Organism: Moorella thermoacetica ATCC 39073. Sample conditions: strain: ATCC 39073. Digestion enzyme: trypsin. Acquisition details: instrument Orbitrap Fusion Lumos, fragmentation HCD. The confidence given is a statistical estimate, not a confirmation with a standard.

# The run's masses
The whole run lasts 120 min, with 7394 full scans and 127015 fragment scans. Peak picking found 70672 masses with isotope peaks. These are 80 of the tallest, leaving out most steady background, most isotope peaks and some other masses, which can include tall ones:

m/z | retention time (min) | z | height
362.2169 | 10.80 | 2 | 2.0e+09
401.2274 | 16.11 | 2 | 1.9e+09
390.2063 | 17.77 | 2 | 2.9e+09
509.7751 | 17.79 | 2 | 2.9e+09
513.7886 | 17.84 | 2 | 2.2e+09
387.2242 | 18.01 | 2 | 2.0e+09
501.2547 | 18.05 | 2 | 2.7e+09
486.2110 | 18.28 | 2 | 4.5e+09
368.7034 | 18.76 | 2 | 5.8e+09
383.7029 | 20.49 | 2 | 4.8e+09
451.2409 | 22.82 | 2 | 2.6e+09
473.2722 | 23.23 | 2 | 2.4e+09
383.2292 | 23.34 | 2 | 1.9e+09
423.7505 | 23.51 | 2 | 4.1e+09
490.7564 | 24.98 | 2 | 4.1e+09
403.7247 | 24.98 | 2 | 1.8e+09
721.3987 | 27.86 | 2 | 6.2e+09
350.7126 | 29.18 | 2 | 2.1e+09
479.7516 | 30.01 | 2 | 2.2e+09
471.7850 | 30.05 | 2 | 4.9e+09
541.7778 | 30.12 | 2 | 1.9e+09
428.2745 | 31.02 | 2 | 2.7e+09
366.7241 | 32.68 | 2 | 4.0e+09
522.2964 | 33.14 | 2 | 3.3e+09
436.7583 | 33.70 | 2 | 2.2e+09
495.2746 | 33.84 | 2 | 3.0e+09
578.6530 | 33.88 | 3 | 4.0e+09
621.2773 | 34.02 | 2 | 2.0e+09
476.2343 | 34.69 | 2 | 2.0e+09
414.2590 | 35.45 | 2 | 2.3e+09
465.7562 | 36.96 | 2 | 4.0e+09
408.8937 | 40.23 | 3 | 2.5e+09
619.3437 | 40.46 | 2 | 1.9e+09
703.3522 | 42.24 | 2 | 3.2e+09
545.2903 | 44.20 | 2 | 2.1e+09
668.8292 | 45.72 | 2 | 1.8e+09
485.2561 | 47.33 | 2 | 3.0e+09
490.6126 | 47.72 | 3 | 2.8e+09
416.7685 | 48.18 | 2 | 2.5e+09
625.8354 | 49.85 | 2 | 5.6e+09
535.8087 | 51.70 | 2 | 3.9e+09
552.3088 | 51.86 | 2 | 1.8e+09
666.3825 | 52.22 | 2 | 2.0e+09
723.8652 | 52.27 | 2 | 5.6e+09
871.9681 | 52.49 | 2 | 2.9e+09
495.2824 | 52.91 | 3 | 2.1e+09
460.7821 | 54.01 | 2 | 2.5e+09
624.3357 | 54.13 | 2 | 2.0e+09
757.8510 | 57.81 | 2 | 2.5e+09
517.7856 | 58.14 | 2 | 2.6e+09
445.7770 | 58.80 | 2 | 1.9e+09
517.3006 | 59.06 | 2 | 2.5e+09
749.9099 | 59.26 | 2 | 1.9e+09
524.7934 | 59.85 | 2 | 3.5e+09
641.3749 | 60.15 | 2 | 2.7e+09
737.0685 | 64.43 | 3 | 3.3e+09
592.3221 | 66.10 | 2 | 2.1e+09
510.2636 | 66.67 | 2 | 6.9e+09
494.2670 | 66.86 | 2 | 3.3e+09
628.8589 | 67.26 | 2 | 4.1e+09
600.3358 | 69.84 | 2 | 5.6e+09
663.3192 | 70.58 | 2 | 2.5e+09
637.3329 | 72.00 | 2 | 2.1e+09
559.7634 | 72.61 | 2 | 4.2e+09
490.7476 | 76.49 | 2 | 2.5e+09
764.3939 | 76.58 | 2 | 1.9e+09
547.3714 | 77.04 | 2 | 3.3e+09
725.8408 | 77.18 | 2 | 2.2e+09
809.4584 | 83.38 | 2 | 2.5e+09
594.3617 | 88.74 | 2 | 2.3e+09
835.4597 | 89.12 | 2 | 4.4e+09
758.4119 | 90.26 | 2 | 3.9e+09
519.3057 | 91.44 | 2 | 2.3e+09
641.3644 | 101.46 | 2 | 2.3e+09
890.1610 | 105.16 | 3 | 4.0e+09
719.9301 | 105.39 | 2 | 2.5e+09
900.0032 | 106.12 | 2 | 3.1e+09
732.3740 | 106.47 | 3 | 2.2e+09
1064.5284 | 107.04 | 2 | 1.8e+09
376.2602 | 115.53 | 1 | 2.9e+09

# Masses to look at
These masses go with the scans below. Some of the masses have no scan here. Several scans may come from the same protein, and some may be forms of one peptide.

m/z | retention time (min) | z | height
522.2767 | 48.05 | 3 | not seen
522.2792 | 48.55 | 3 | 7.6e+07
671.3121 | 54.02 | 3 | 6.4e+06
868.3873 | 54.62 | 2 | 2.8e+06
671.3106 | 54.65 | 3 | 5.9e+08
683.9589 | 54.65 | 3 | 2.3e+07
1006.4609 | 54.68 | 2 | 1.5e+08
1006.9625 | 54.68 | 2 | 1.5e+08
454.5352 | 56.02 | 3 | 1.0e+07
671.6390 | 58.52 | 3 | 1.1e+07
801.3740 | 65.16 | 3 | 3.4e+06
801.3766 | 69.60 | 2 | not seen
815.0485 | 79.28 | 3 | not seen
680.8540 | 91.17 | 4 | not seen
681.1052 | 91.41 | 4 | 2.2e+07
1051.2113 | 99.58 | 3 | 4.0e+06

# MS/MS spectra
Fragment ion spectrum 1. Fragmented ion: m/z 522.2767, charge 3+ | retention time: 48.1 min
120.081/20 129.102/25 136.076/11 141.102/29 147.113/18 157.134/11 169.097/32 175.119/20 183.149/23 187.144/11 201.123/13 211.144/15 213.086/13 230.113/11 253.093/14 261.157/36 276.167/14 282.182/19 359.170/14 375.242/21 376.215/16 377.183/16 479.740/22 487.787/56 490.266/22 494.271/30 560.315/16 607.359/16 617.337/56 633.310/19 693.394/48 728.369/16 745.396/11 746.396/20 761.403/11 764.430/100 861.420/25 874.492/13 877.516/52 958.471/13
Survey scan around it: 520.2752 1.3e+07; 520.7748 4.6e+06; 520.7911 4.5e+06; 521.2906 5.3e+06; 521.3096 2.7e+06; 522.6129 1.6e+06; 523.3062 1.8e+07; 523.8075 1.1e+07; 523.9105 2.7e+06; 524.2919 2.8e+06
Candidate peptides: {"LKHDIPDLDELEK": "probable"}
From: Dissimilatory sulfite reductase alpha subunit (Moth_1601, Q2RI32)
Ions assigned:
147.113,y1
633.310,y5
746.396,y6
861.420,y7
958.471,y8
479.740,y8 2+
494.271,b4
607.359,b5
129.102,y1-H2O
Further peaks fit a co-eluting peptide: FTQLITDQGGQVTR, charge 3, m/z 521.94; its peaks: y1 175.119, y2 276.167, b3 377.183, b4 490.266, y5 560.315, y6 617.337, y7 745.396

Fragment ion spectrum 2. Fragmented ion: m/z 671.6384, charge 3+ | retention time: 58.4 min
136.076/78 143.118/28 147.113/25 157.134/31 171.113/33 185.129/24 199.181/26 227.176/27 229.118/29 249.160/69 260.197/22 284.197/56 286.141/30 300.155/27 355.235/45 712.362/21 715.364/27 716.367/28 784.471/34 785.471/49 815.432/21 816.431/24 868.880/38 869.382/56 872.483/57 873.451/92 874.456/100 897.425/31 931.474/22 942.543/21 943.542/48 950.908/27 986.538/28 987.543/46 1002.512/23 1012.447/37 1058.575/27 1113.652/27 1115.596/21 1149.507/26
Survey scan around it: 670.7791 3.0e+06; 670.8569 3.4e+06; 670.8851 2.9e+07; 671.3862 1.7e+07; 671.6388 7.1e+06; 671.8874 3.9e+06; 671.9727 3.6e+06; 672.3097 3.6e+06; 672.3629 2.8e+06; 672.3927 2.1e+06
Candidate peptides: {"IYTDEELHN(deam)YSEEELK": "probable"}
From: Dissimilatory sulfite reductase alpha subunit (Moth_1601, Q2RI32)
Ions assigned:
147.113,y1
260.197,y2
897.425,y7
1012.447,y8
1149.507,y9
868.880,y14 2+
249.160,a2
136.076,immonium Y
869.382,y14 2+ M+1

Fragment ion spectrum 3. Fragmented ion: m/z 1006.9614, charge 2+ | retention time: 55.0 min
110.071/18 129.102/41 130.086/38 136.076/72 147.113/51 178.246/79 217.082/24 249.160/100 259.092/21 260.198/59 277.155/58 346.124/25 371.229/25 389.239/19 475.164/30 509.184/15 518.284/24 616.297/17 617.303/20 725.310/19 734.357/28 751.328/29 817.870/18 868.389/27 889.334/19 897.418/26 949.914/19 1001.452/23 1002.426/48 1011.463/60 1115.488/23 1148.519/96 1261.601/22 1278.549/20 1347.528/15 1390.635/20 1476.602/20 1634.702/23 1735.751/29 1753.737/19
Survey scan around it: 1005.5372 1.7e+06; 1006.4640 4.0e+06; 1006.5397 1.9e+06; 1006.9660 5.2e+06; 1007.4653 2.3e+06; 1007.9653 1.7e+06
Candidate peptides: {"IYTDEELHNYSEEELK via the M+1 peak": "secure"}
From: Dissimilatory sulfite reductase alpha subunit (Moth_1601, Q2RI32)
Ions assigned:
147.113,y1
260.198,y2
389.239,y3
518.284,y4
734.357,y6
897.418,y7
1011.463,y8
1148.519,y9
1261.601,y10
1390.635,y11
1634.702,y13
817.870,y13 2+
1735.751,y14
868.389,y14 2+
949.914,y15 2+
277.155,b2
751.328,b6
1001.452,b8
1115.488,b9
1278.549,b10
129.102,y1-H2O
130.086,y1-NH3
371.229,y3-H2O
1476.602,b12-H2O
249.160,a2
217.082,internal TD
259.092,internal EE
346.124,internal TDE
475.164,internal TDEE
509.184,internal YTDE
110.071,immonium H
136.076,immonium Y

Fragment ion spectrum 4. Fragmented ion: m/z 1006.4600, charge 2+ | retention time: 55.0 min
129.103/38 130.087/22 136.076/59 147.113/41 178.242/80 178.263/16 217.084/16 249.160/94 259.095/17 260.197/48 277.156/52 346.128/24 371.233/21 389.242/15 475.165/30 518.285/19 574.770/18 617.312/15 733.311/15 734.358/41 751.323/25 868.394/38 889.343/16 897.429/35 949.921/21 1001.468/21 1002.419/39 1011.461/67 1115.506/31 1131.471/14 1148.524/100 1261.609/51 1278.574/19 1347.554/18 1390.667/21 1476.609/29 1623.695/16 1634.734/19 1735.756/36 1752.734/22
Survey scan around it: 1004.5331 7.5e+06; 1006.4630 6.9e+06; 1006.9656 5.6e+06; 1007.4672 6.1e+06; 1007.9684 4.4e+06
Against scan 2, this peptide measures about 0.99 Da lighter. The peaks in common include scan 2's y1, y2 and y7. Shifted by that mass, divided by the ion's charge: that scan's y8 to 1011.461, y9 to 1148.524, y14 2+ to 868.394.
Candidate peptides: {"IYTDEELHNYSEEELK": "secure"}
From: Dissimilatory sulfite reductase alpha subunit (Moth_1601, Q2RI32)
Ions assigned:
147.113,y1
260.197,y2
389.242,y3
518.285,y4
734.358,y6
897.429,y7
1011.461,y8
1148.524,y9
574.770,y9 2+
1261.609,y10
1390.667,y11
1634.734,y13
1735.756,y14
868.394,y14 2+
949.921,y15 2+
277.156,b2
751.323,b6
1001.468,b8
1115.506,b9
1278.574,b10
1623.695,b13
1752.734,b14
129.103,y1-H2O
130.087,y1-NH3
371.233,y3-H2O
733.311,b6-H2O
1476.609,b12-H2O
249.160,a2
217.084,internal TD
259.095,internal EE
346.128,internal TDE
136.076,immonium Y

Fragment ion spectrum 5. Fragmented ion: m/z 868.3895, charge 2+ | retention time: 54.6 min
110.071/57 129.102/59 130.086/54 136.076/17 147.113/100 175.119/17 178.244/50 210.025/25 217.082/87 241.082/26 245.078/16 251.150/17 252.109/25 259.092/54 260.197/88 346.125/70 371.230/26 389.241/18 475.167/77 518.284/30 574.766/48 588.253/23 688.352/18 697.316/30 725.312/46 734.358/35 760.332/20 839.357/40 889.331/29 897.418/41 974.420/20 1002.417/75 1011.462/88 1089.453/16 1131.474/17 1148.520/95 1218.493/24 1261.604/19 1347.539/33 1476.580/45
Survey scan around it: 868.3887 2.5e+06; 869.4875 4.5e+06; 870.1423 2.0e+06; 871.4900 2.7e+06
Compared with scan 4, the neutral mass is about 276.14 Da lighter. Recurring here: scan 4's y3, y4, y6, y7, y8, y9, y9 2+ and y10. Shifted by that mass: that scan's b8 to 725.312 (b6 here), b9 to 839.357 (b7 here), b10 to 1002.417 (b8 here), b13 to 1347.539 (b11 here), b14 to 1476.580 (b12 here).
Candidate peptides: {"TDEELHNYSEEELK": "secure"}
From: Dissimilatory sulfite reductase alpha subunit (Moth_1601, Q2RI32)
Ions assigned:
147.113,y1
260.197,y2
389.241,y3
518.284,y4
734.358,y6
897.418,y7
1011.462,y8
1148.520,y9
574.766,y9 2+
1261.604,y10
217.082,b2
346.125,b3
475.167,b4
588.253,b5
725.312,b6
839.357,b7
1002.417,b8
1089.453,b9
1218.493,b10
1347.539,b11
1476.580,b12
129.102,y1-H2O
130.086,y1-NH3
371.230,y3-H2O
697.316,a6
974.420,a8
241.082,internal EE-H2O
245.078,internal DE
251.150,internal LH
252.109,internal HN
259.092,internal EE
110.071,immonium H
136.076,immonium Y

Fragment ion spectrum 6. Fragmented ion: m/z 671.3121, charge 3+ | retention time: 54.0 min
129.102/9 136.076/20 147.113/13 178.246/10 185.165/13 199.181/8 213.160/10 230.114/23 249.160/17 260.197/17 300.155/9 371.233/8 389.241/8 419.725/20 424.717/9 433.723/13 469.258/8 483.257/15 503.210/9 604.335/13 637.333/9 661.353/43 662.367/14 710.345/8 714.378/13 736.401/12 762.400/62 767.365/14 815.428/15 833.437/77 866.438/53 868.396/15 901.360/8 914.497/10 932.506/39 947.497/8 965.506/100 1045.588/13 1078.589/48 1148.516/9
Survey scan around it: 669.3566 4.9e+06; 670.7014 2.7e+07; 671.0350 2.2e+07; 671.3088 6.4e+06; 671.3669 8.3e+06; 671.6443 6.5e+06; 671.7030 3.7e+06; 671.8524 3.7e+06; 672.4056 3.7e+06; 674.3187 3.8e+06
Same neutral mass as scan 4, at another charge. The peaks in common include that scan's y1, y2, y3, y9 and y14 2+.
Candidate peptides: {"IYTDEELHNYSEEELK": "probable"}
From: Dissimilatory sulfite reductase alpha subunit (Moth_1601, Q2RI32)
Ions assigned:
147.113,y1
260.197,y2
389.241,y3
1148.516,y9
868.396,y14 2+
129.102,y1-H2O
371.233,y3-H2O
249.160,a2
136.076,immonium Y
Further peaks fit a co-eluting peptide: TQTLEHGVVIVATGSQEIK, charge 3, m/z 670.70; its peaks: b2 230.114, y5 604.335, y6 661.353, b6 710.345, y7 762.400, b7 767.365, y8 833.437, b8 866.438, y9 932.506, b9 965.506, y10 1045.588, b10 1078.589

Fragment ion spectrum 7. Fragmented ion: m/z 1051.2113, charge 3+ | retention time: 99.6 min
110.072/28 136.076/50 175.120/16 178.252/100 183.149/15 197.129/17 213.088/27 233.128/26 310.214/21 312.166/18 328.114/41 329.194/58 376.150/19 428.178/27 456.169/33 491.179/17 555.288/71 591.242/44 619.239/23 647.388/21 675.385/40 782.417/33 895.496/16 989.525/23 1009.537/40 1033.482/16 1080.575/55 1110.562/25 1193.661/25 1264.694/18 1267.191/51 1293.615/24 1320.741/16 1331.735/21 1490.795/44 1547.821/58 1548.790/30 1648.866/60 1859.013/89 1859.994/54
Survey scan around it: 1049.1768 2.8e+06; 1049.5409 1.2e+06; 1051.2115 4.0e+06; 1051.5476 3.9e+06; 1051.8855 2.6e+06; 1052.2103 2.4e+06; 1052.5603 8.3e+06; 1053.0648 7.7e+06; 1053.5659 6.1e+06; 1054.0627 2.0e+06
Candidate peptides: {"YPDNGAPVLVEHPITGPEALANLNLPEPGR via the M+1 peak": "probable"}
From: Cobalamin B12-binding protein (Moth_1447, Q2RII2)
Ions assigned:
175.120,y1
329.194,y3
555.288,y5
782.417,y7
895.496,y8
1009.537,y9
1080.575,y10
1193.661,y11
1264.694,y12
1490.795,y14
1547.821,y15
1648.866,y16
1859.013,y18
1267.191,y24 2+
376.150,b3
312.166,y3-NH3
989.525,y19-H2O 2+
233.128,a2
197.129,internal PV
213.088,internal PD
310.214,internal PVL
675.385,internal PVLVEH
110.072,immonium H
136.076,immonium Y

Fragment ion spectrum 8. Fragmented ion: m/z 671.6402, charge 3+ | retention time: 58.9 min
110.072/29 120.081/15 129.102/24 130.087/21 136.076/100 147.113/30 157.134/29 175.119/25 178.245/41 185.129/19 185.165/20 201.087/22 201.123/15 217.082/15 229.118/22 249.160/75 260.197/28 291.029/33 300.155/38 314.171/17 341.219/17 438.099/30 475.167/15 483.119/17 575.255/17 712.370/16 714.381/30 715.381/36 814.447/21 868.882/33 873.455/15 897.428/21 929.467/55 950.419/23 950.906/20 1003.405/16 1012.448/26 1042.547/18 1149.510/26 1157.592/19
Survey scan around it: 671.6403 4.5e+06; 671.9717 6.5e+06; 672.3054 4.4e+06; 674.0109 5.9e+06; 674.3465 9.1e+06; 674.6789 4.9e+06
The same precursor as scan 2 and at about the same time. The peaks in common include that scan's y1, y2, y7, y8, y9 and y14 2+.
Candidate peptides: {"IYTDEELHN(deam)YSEEELK": "probable"}
From: Dissimilatory sulfite reductase alpha subunit (Moth_1601, Q2RI32)
Ions assigned:
147.113,y1
260.197,y2
897.428,y7
1012.448,y8
1149.510,y9
575.255,y9 2+
868.882,y14 2+
950.419,y15 2+
129.102,y1-H2O
130.087,y1-NH3
249.160,a2
475.167,internal TDEE
110.072,immonium H
136.076,immonium Y

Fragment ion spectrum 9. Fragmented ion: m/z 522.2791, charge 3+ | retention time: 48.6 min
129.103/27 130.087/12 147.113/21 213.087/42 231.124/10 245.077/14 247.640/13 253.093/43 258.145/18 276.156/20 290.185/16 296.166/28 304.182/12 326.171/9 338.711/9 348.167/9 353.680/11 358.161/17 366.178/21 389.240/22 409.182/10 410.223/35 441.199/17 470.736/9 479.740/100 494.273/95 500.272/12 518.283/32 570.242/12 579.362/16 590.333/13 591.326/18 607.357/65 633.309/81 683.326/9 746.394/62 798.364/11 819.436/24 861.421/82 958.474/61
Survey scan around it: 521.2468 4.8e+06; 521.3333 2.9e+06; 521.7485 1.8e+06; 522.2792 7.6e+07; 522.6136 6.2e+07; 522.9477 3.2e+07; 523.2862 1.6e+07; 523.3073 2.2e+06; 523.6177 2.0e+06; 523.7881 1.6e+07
Same precursor as scan 1 and at about the same time. Shared peaks include scan 1's b4, b5, y1, y5, y6, y7, y8 and y8 2+.
Candidate peptides: {"LKHDIPDLDELEK": "secure"}
From: Dissimilatory sulfite reductase alpha subunit (Moth_1601, Q2RI32)
Ions assigned:
147.113,y1
276.156,y2
389.240,y3
518.283,y4
633.309,y5
746.394,y6
861.421,y7
958.474,y8
479.740,y8 2+
494.273,b4
247.640,b4 2+
607.357,b5
304.182,b5 2+
819.436,b7
410.223,b7 2+
129.103,y1-H2O
130.087,y1-NH3
258.145,y2-H2O
500.272,y4-H2O
470.736,y8-H2O 2+
590.333,b5-NH3
579.362,a5
213.087,internal PD
245.077,internal DE
253.093,internal HD
326.171,internal DIP
358.161,internal LDE
366.178,internal HDI
441.199,internal DIPD
570.242,internal PDLDE
683.326,internal PDLDEL

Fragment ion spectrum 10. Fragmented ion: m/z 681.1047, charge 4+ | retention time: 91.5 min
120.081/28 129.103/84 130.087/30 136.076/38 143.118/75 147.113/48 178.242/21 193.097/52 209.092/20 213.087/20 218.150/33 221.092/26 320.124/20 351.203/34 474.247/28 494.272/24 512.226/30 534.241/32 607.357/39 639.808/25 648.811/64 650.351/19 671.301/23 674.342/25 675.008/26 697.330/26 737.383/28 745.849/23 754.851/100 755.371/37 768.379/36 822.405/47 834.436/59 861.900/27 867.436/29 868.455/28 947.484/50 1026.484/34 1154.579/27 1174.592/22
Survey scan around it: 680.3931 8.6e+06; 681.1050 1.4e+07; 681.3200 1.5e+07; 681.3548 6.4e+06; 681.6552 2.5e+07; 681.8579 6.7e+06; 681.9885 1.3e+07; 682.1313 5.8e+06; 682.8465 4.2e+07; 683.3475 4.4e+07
Candidate peptides: {"LKHDIPDLDELEKGPWPSFVADAK via the M+1 peak": "probable"}
From: Dissimilatory sulfite reductase alpha subunit (Moth_1601, Q2RI32)
Ions assigned:
147.113,y1
218.150,y2
650.351,y6
737.383,y7
834.436,y8
1174.592,y11
494.272,b4
607.357,b5
129.103,y1-H2O
130.087,y1-NH3
120.081,immonium F

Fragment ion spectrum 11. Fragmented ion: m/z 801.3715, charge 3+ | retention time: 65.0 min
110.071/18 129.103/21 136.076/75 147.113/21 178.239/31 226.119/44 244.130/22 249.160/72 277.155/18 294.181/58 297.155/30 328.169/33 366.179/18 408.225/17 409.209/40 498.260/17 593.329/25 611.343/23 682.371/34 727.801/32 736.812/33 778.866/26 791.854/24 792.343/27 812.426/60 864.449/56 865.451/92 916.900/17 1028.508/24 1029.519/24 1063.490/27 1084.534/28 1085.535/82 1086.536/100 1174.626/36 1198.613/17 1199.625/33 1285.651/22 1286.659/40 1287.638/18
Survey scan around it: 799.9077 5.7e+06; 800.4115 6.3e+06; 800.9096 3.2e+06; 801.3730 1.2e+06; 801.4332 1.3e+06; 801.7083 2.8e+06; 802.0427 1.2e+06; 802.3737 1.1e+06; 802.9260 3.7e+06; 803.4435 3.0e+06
Candidate peptides: {"IYTDEELHNYSEEELKN(deam)FK": "outside chance", "IYTDEELHN(deam)YSEEELKNFK": "outside chance"}
The fragments leave the site open.
From: Dissimilatory sulfite reductase alpha subunit (Moth_1601, Q2RI32), if the peptide is right
Ions assigned, taking the likeliest candidate:
147.113,y1
294.181,y2
409.209,y3
1063.490,y17 2+
277.155,b2
129.103,y1-H2O
249.160,a2
110.071,immonium H
136.076,immonium Y

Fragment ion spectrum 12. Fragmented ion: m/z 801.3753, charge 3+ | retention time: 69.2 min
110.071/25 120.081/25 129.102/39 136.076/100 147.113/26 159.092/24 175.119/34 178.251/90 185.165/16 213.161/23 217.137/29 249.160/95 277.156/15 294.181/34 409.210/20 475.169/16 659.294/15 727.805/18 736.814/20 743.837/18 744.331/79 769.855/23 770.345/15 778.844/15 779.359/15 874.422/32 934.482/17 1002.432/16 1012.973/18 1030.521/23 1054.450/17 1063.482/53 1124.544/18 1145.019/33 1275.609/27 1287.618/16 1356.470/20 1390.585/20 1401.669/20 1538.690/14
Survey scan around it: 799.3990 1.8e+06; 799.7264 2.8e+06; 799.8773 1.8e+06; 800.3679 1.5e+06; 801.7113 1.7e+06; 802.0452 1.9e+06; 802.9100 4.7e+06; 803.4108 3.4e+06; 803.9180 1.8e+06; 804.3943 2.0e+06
Against scan 8, this peptide measures about 389.21 Da heavier. Shared peaks include that scan's y1. Moved by the same mass, divided by the ion's charge: scan 8's y8 to 1401.669 (y11 here), y9 to 1538.690 (y12 here), y9 2+ to 769.855 (y12 2+ here), y14 2+ to 1063.482 (y17 2+ here), y15 2+ to 1145.019 (y18 2+ here).
Candidate peptides: {"IYTDEELHNYSEEELKN(deam)FK": "secure"}
From: Dissimilatory sulfite reductase alpha subunit (Moth_1601, Q2RI32)
Ions assigned:
147.113,y1
294.181,y2
409.210,y3
1124.544,y9
1287.618,y10
1401.669,y11
1538.690,y12
769.855,y12 2+
1012.973,y16 2+
1063.482,y17 2+
1145.019,y18 2+
277.156,b2
129.102,y1-H2O
249.160,a2
475.169,internal TDEE
110.071,immonium H
120.081,immonium F
136.076,immonium Y

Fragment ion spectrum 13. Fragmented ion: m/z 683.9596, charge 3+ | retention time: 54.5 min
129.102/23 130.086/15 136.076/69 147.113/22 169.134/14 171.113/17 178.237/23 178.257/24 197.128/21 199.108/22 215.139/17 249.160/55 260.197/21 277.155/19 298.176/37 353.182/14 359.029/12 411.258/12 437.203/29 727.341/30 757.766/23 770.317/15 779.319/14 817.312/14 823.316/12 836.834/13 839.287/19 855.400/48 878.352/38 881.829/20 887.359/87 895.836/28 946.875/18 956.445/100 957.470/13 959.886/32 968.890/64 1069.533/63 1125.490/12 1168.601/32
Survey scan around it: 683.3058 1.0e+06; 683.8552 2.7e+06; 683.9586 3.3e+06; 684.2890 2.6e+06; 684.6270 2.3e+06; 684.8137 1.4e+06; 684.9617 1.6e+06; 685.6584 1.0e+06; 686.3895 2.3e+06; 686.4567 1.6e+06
Candidate peptides: {"IYTDEELHNYSEEELK + a calcium ion in place of two protons (+37.947 Da) (site open)": "uncertain"}
From: Dissimilatory sulfite reductase alpha subunit (Moth_1601, Q2RI32), if the peptide is right
Ions assigned:
147.113,y1
260.197,y2
779.319,y12 2+
836.834,y13 2+
887.359,y14 2+
968.890,y15 2+
277.155,b2
895.836,b14 2+
129.102,y1-H2O
130.086,y1-NH3
770.317,y12-H2O 2+
878.352,y14-H2O 2+
959.886,y15-H2O 2+
249.160,a2
136.076,immonium Y

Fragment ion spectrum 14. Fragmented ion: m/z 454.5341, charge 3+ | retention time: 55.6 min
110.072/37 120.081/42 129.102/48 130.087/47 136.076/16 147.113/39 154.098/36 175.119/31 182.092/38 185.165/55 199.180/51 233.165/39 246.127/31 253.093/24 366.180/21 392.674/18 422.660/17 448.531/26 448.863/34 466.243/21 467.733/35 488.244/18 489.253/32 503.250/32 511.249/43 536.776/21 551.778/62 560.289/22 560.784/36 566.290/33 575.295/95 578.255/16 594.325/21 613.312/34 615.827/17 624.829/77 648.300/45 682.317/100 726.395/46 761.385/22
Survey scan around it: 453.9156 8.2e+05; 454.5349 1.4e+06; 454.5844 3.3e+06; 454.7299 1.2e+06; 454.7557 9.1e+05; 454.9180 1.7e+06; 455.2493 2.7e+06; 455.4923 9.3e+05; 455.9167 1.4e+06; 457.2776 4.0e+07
Candidate peptides: {"HDIPDLDELEK plus a calcium ion in place of two protons (+37.947 Da), site not determined": "probable"}
From: Dissimilatory sulfite reductase alpha subunit (Moth_1601, Q2RI32)
Ions assigned:
147.113,y1
392.674,y6 2+
253.093,b2
366.180,b3
578.255,b5
422.660,b7 2+
129.102,y1-H2O
130.087,y1-NH3
448.531,precursor-H2O 3+
448.863,precursor-NH3 3+
110.072,immonium H

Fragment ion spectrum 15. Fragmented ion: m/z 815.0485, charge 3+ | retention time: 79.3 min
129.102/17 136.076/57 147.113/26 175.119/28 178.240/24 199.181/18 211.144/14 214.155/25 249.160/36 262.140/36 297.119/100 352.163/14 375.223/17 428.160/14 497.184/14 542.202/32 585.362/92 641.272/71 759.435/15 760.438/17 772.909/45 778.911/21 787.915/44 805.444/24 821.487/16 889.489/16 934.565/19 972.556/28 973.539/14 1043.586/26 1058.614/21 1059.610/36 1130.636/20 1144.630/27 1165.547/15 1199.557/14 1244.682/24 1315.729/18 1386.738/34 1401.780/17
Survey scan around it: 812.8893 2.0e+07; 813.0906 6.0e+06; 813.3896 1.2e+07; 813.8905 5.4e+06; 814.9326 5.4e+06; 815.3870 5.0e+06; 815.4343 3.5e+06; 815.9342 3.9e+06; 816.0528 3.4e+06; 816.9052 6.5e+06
Candidate peptides: unassigned

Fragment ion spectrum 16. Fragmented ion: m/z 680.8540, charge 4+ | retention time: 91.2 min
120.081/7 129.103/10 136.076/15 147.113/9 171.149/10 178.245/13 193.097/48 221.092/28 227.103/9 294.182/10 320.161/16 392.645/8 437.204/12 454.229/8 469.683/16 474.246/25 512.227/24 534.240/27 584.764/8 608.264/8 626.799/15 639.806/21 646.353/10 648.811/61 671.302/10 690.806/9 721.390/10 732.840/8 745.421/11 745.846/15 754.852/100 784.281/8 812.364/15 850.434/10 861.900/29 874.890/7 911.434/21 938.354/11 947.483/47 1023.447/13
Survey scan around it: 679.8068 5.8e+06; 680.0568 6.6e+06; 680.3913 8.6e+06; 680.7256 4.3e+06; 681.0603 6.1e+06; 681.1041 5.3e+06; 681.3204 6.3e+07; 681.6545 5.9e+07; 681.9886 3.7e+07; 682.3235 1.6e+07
Candidate peptides: unassigned

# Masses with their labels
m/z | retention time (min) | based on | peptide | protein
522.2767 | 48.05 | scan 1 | LKHDIPDLDELEK | Dissimilatory sulfite reductase alpha subunit (Q2RI32)
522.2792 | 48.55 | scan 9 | LKHDIPDLDELEK | Dissimilatory sulfite reductase alpha subunit (Q2RI32)
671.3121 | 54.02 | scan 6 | IYTDEELHNYSEEELK | Dissimilatory sulfite reductase alpha subunit (Q2RI32)
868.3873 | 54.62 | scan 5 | TDEELHNYSEEELK | Dissimilatory sulfite reductase alpha subunit (Q2RI32)
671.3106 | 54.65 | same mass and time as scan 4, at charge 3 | IYTDEELHNYSEEELK | Dissimilatory sulfite reductase alpha subunit (Q2RI32)
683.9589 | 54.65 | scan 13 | IYTDEELHNYSEEELK with a calcium ion in place of two protons (+37.947 Da); the site is not settled (only a guess) | Dissimilatory sulfite reductase alpha subunit (Q2RI32), if the peptide is right
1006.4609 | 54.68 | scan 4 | IYTDEELHNYSEEELK | Dissimilatory sulfite reductase alpha subunit (Q2RI32)
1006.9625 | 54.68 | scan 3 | IYTDEELHNYSEEELK via the M+1 peak | Dissimilatory sulfite reductase alpha subunit (Q2RI32)
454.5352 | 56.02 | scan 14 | HDIPDLDELEK + a calcium ion in place of two protons (+37.947 Da) (site open) | Dissimilatory sulfite reductase alpha subunit (Q2RI32)
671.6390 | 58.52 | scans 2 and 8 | IYTDEELHN(deam)YSEEELK | Dissimilatory sulfite reductase alpha subunit (Q2RI32)
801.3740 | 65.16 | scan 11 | IYTDEELHNYSEEELKN(deam)FK (only a guess) | Dissimilatory sulfite reductase alpha subunit (Q2RI32), if the peptide is right
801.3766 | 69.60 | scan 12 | IYTDEELHNYSEEELKN(deam)FK | Dissimilatory sulfite reductase alpha subunit (Q2RI32)
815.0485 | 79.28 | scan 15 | not assigned | -
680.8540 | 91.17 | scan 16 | not assigned | -
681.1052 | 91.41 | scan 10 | LKHDIPDLDELEKGPWPSFVADAK via the M+1 peak | Dissimilatory sulfite reductase alpha subunit (Q2RI32)
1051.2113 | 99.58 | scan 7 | YPDNGAPVLVEHPITGPEALANLNLPEPGR via the M+1 peak | Cobalamin B12-binding protein (Q2RII2)

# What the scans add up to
- Scans 1, 2, 3, 4, 5, 6, 8, 9, 10, 12 and 14: 6 peptides of Dissimilatory sulfite reductase alpha subunit (Moth_1601, Q2RI32). These scans cover residues 19-61 of its 472 residues. Scans 11 and 13 may belong here too.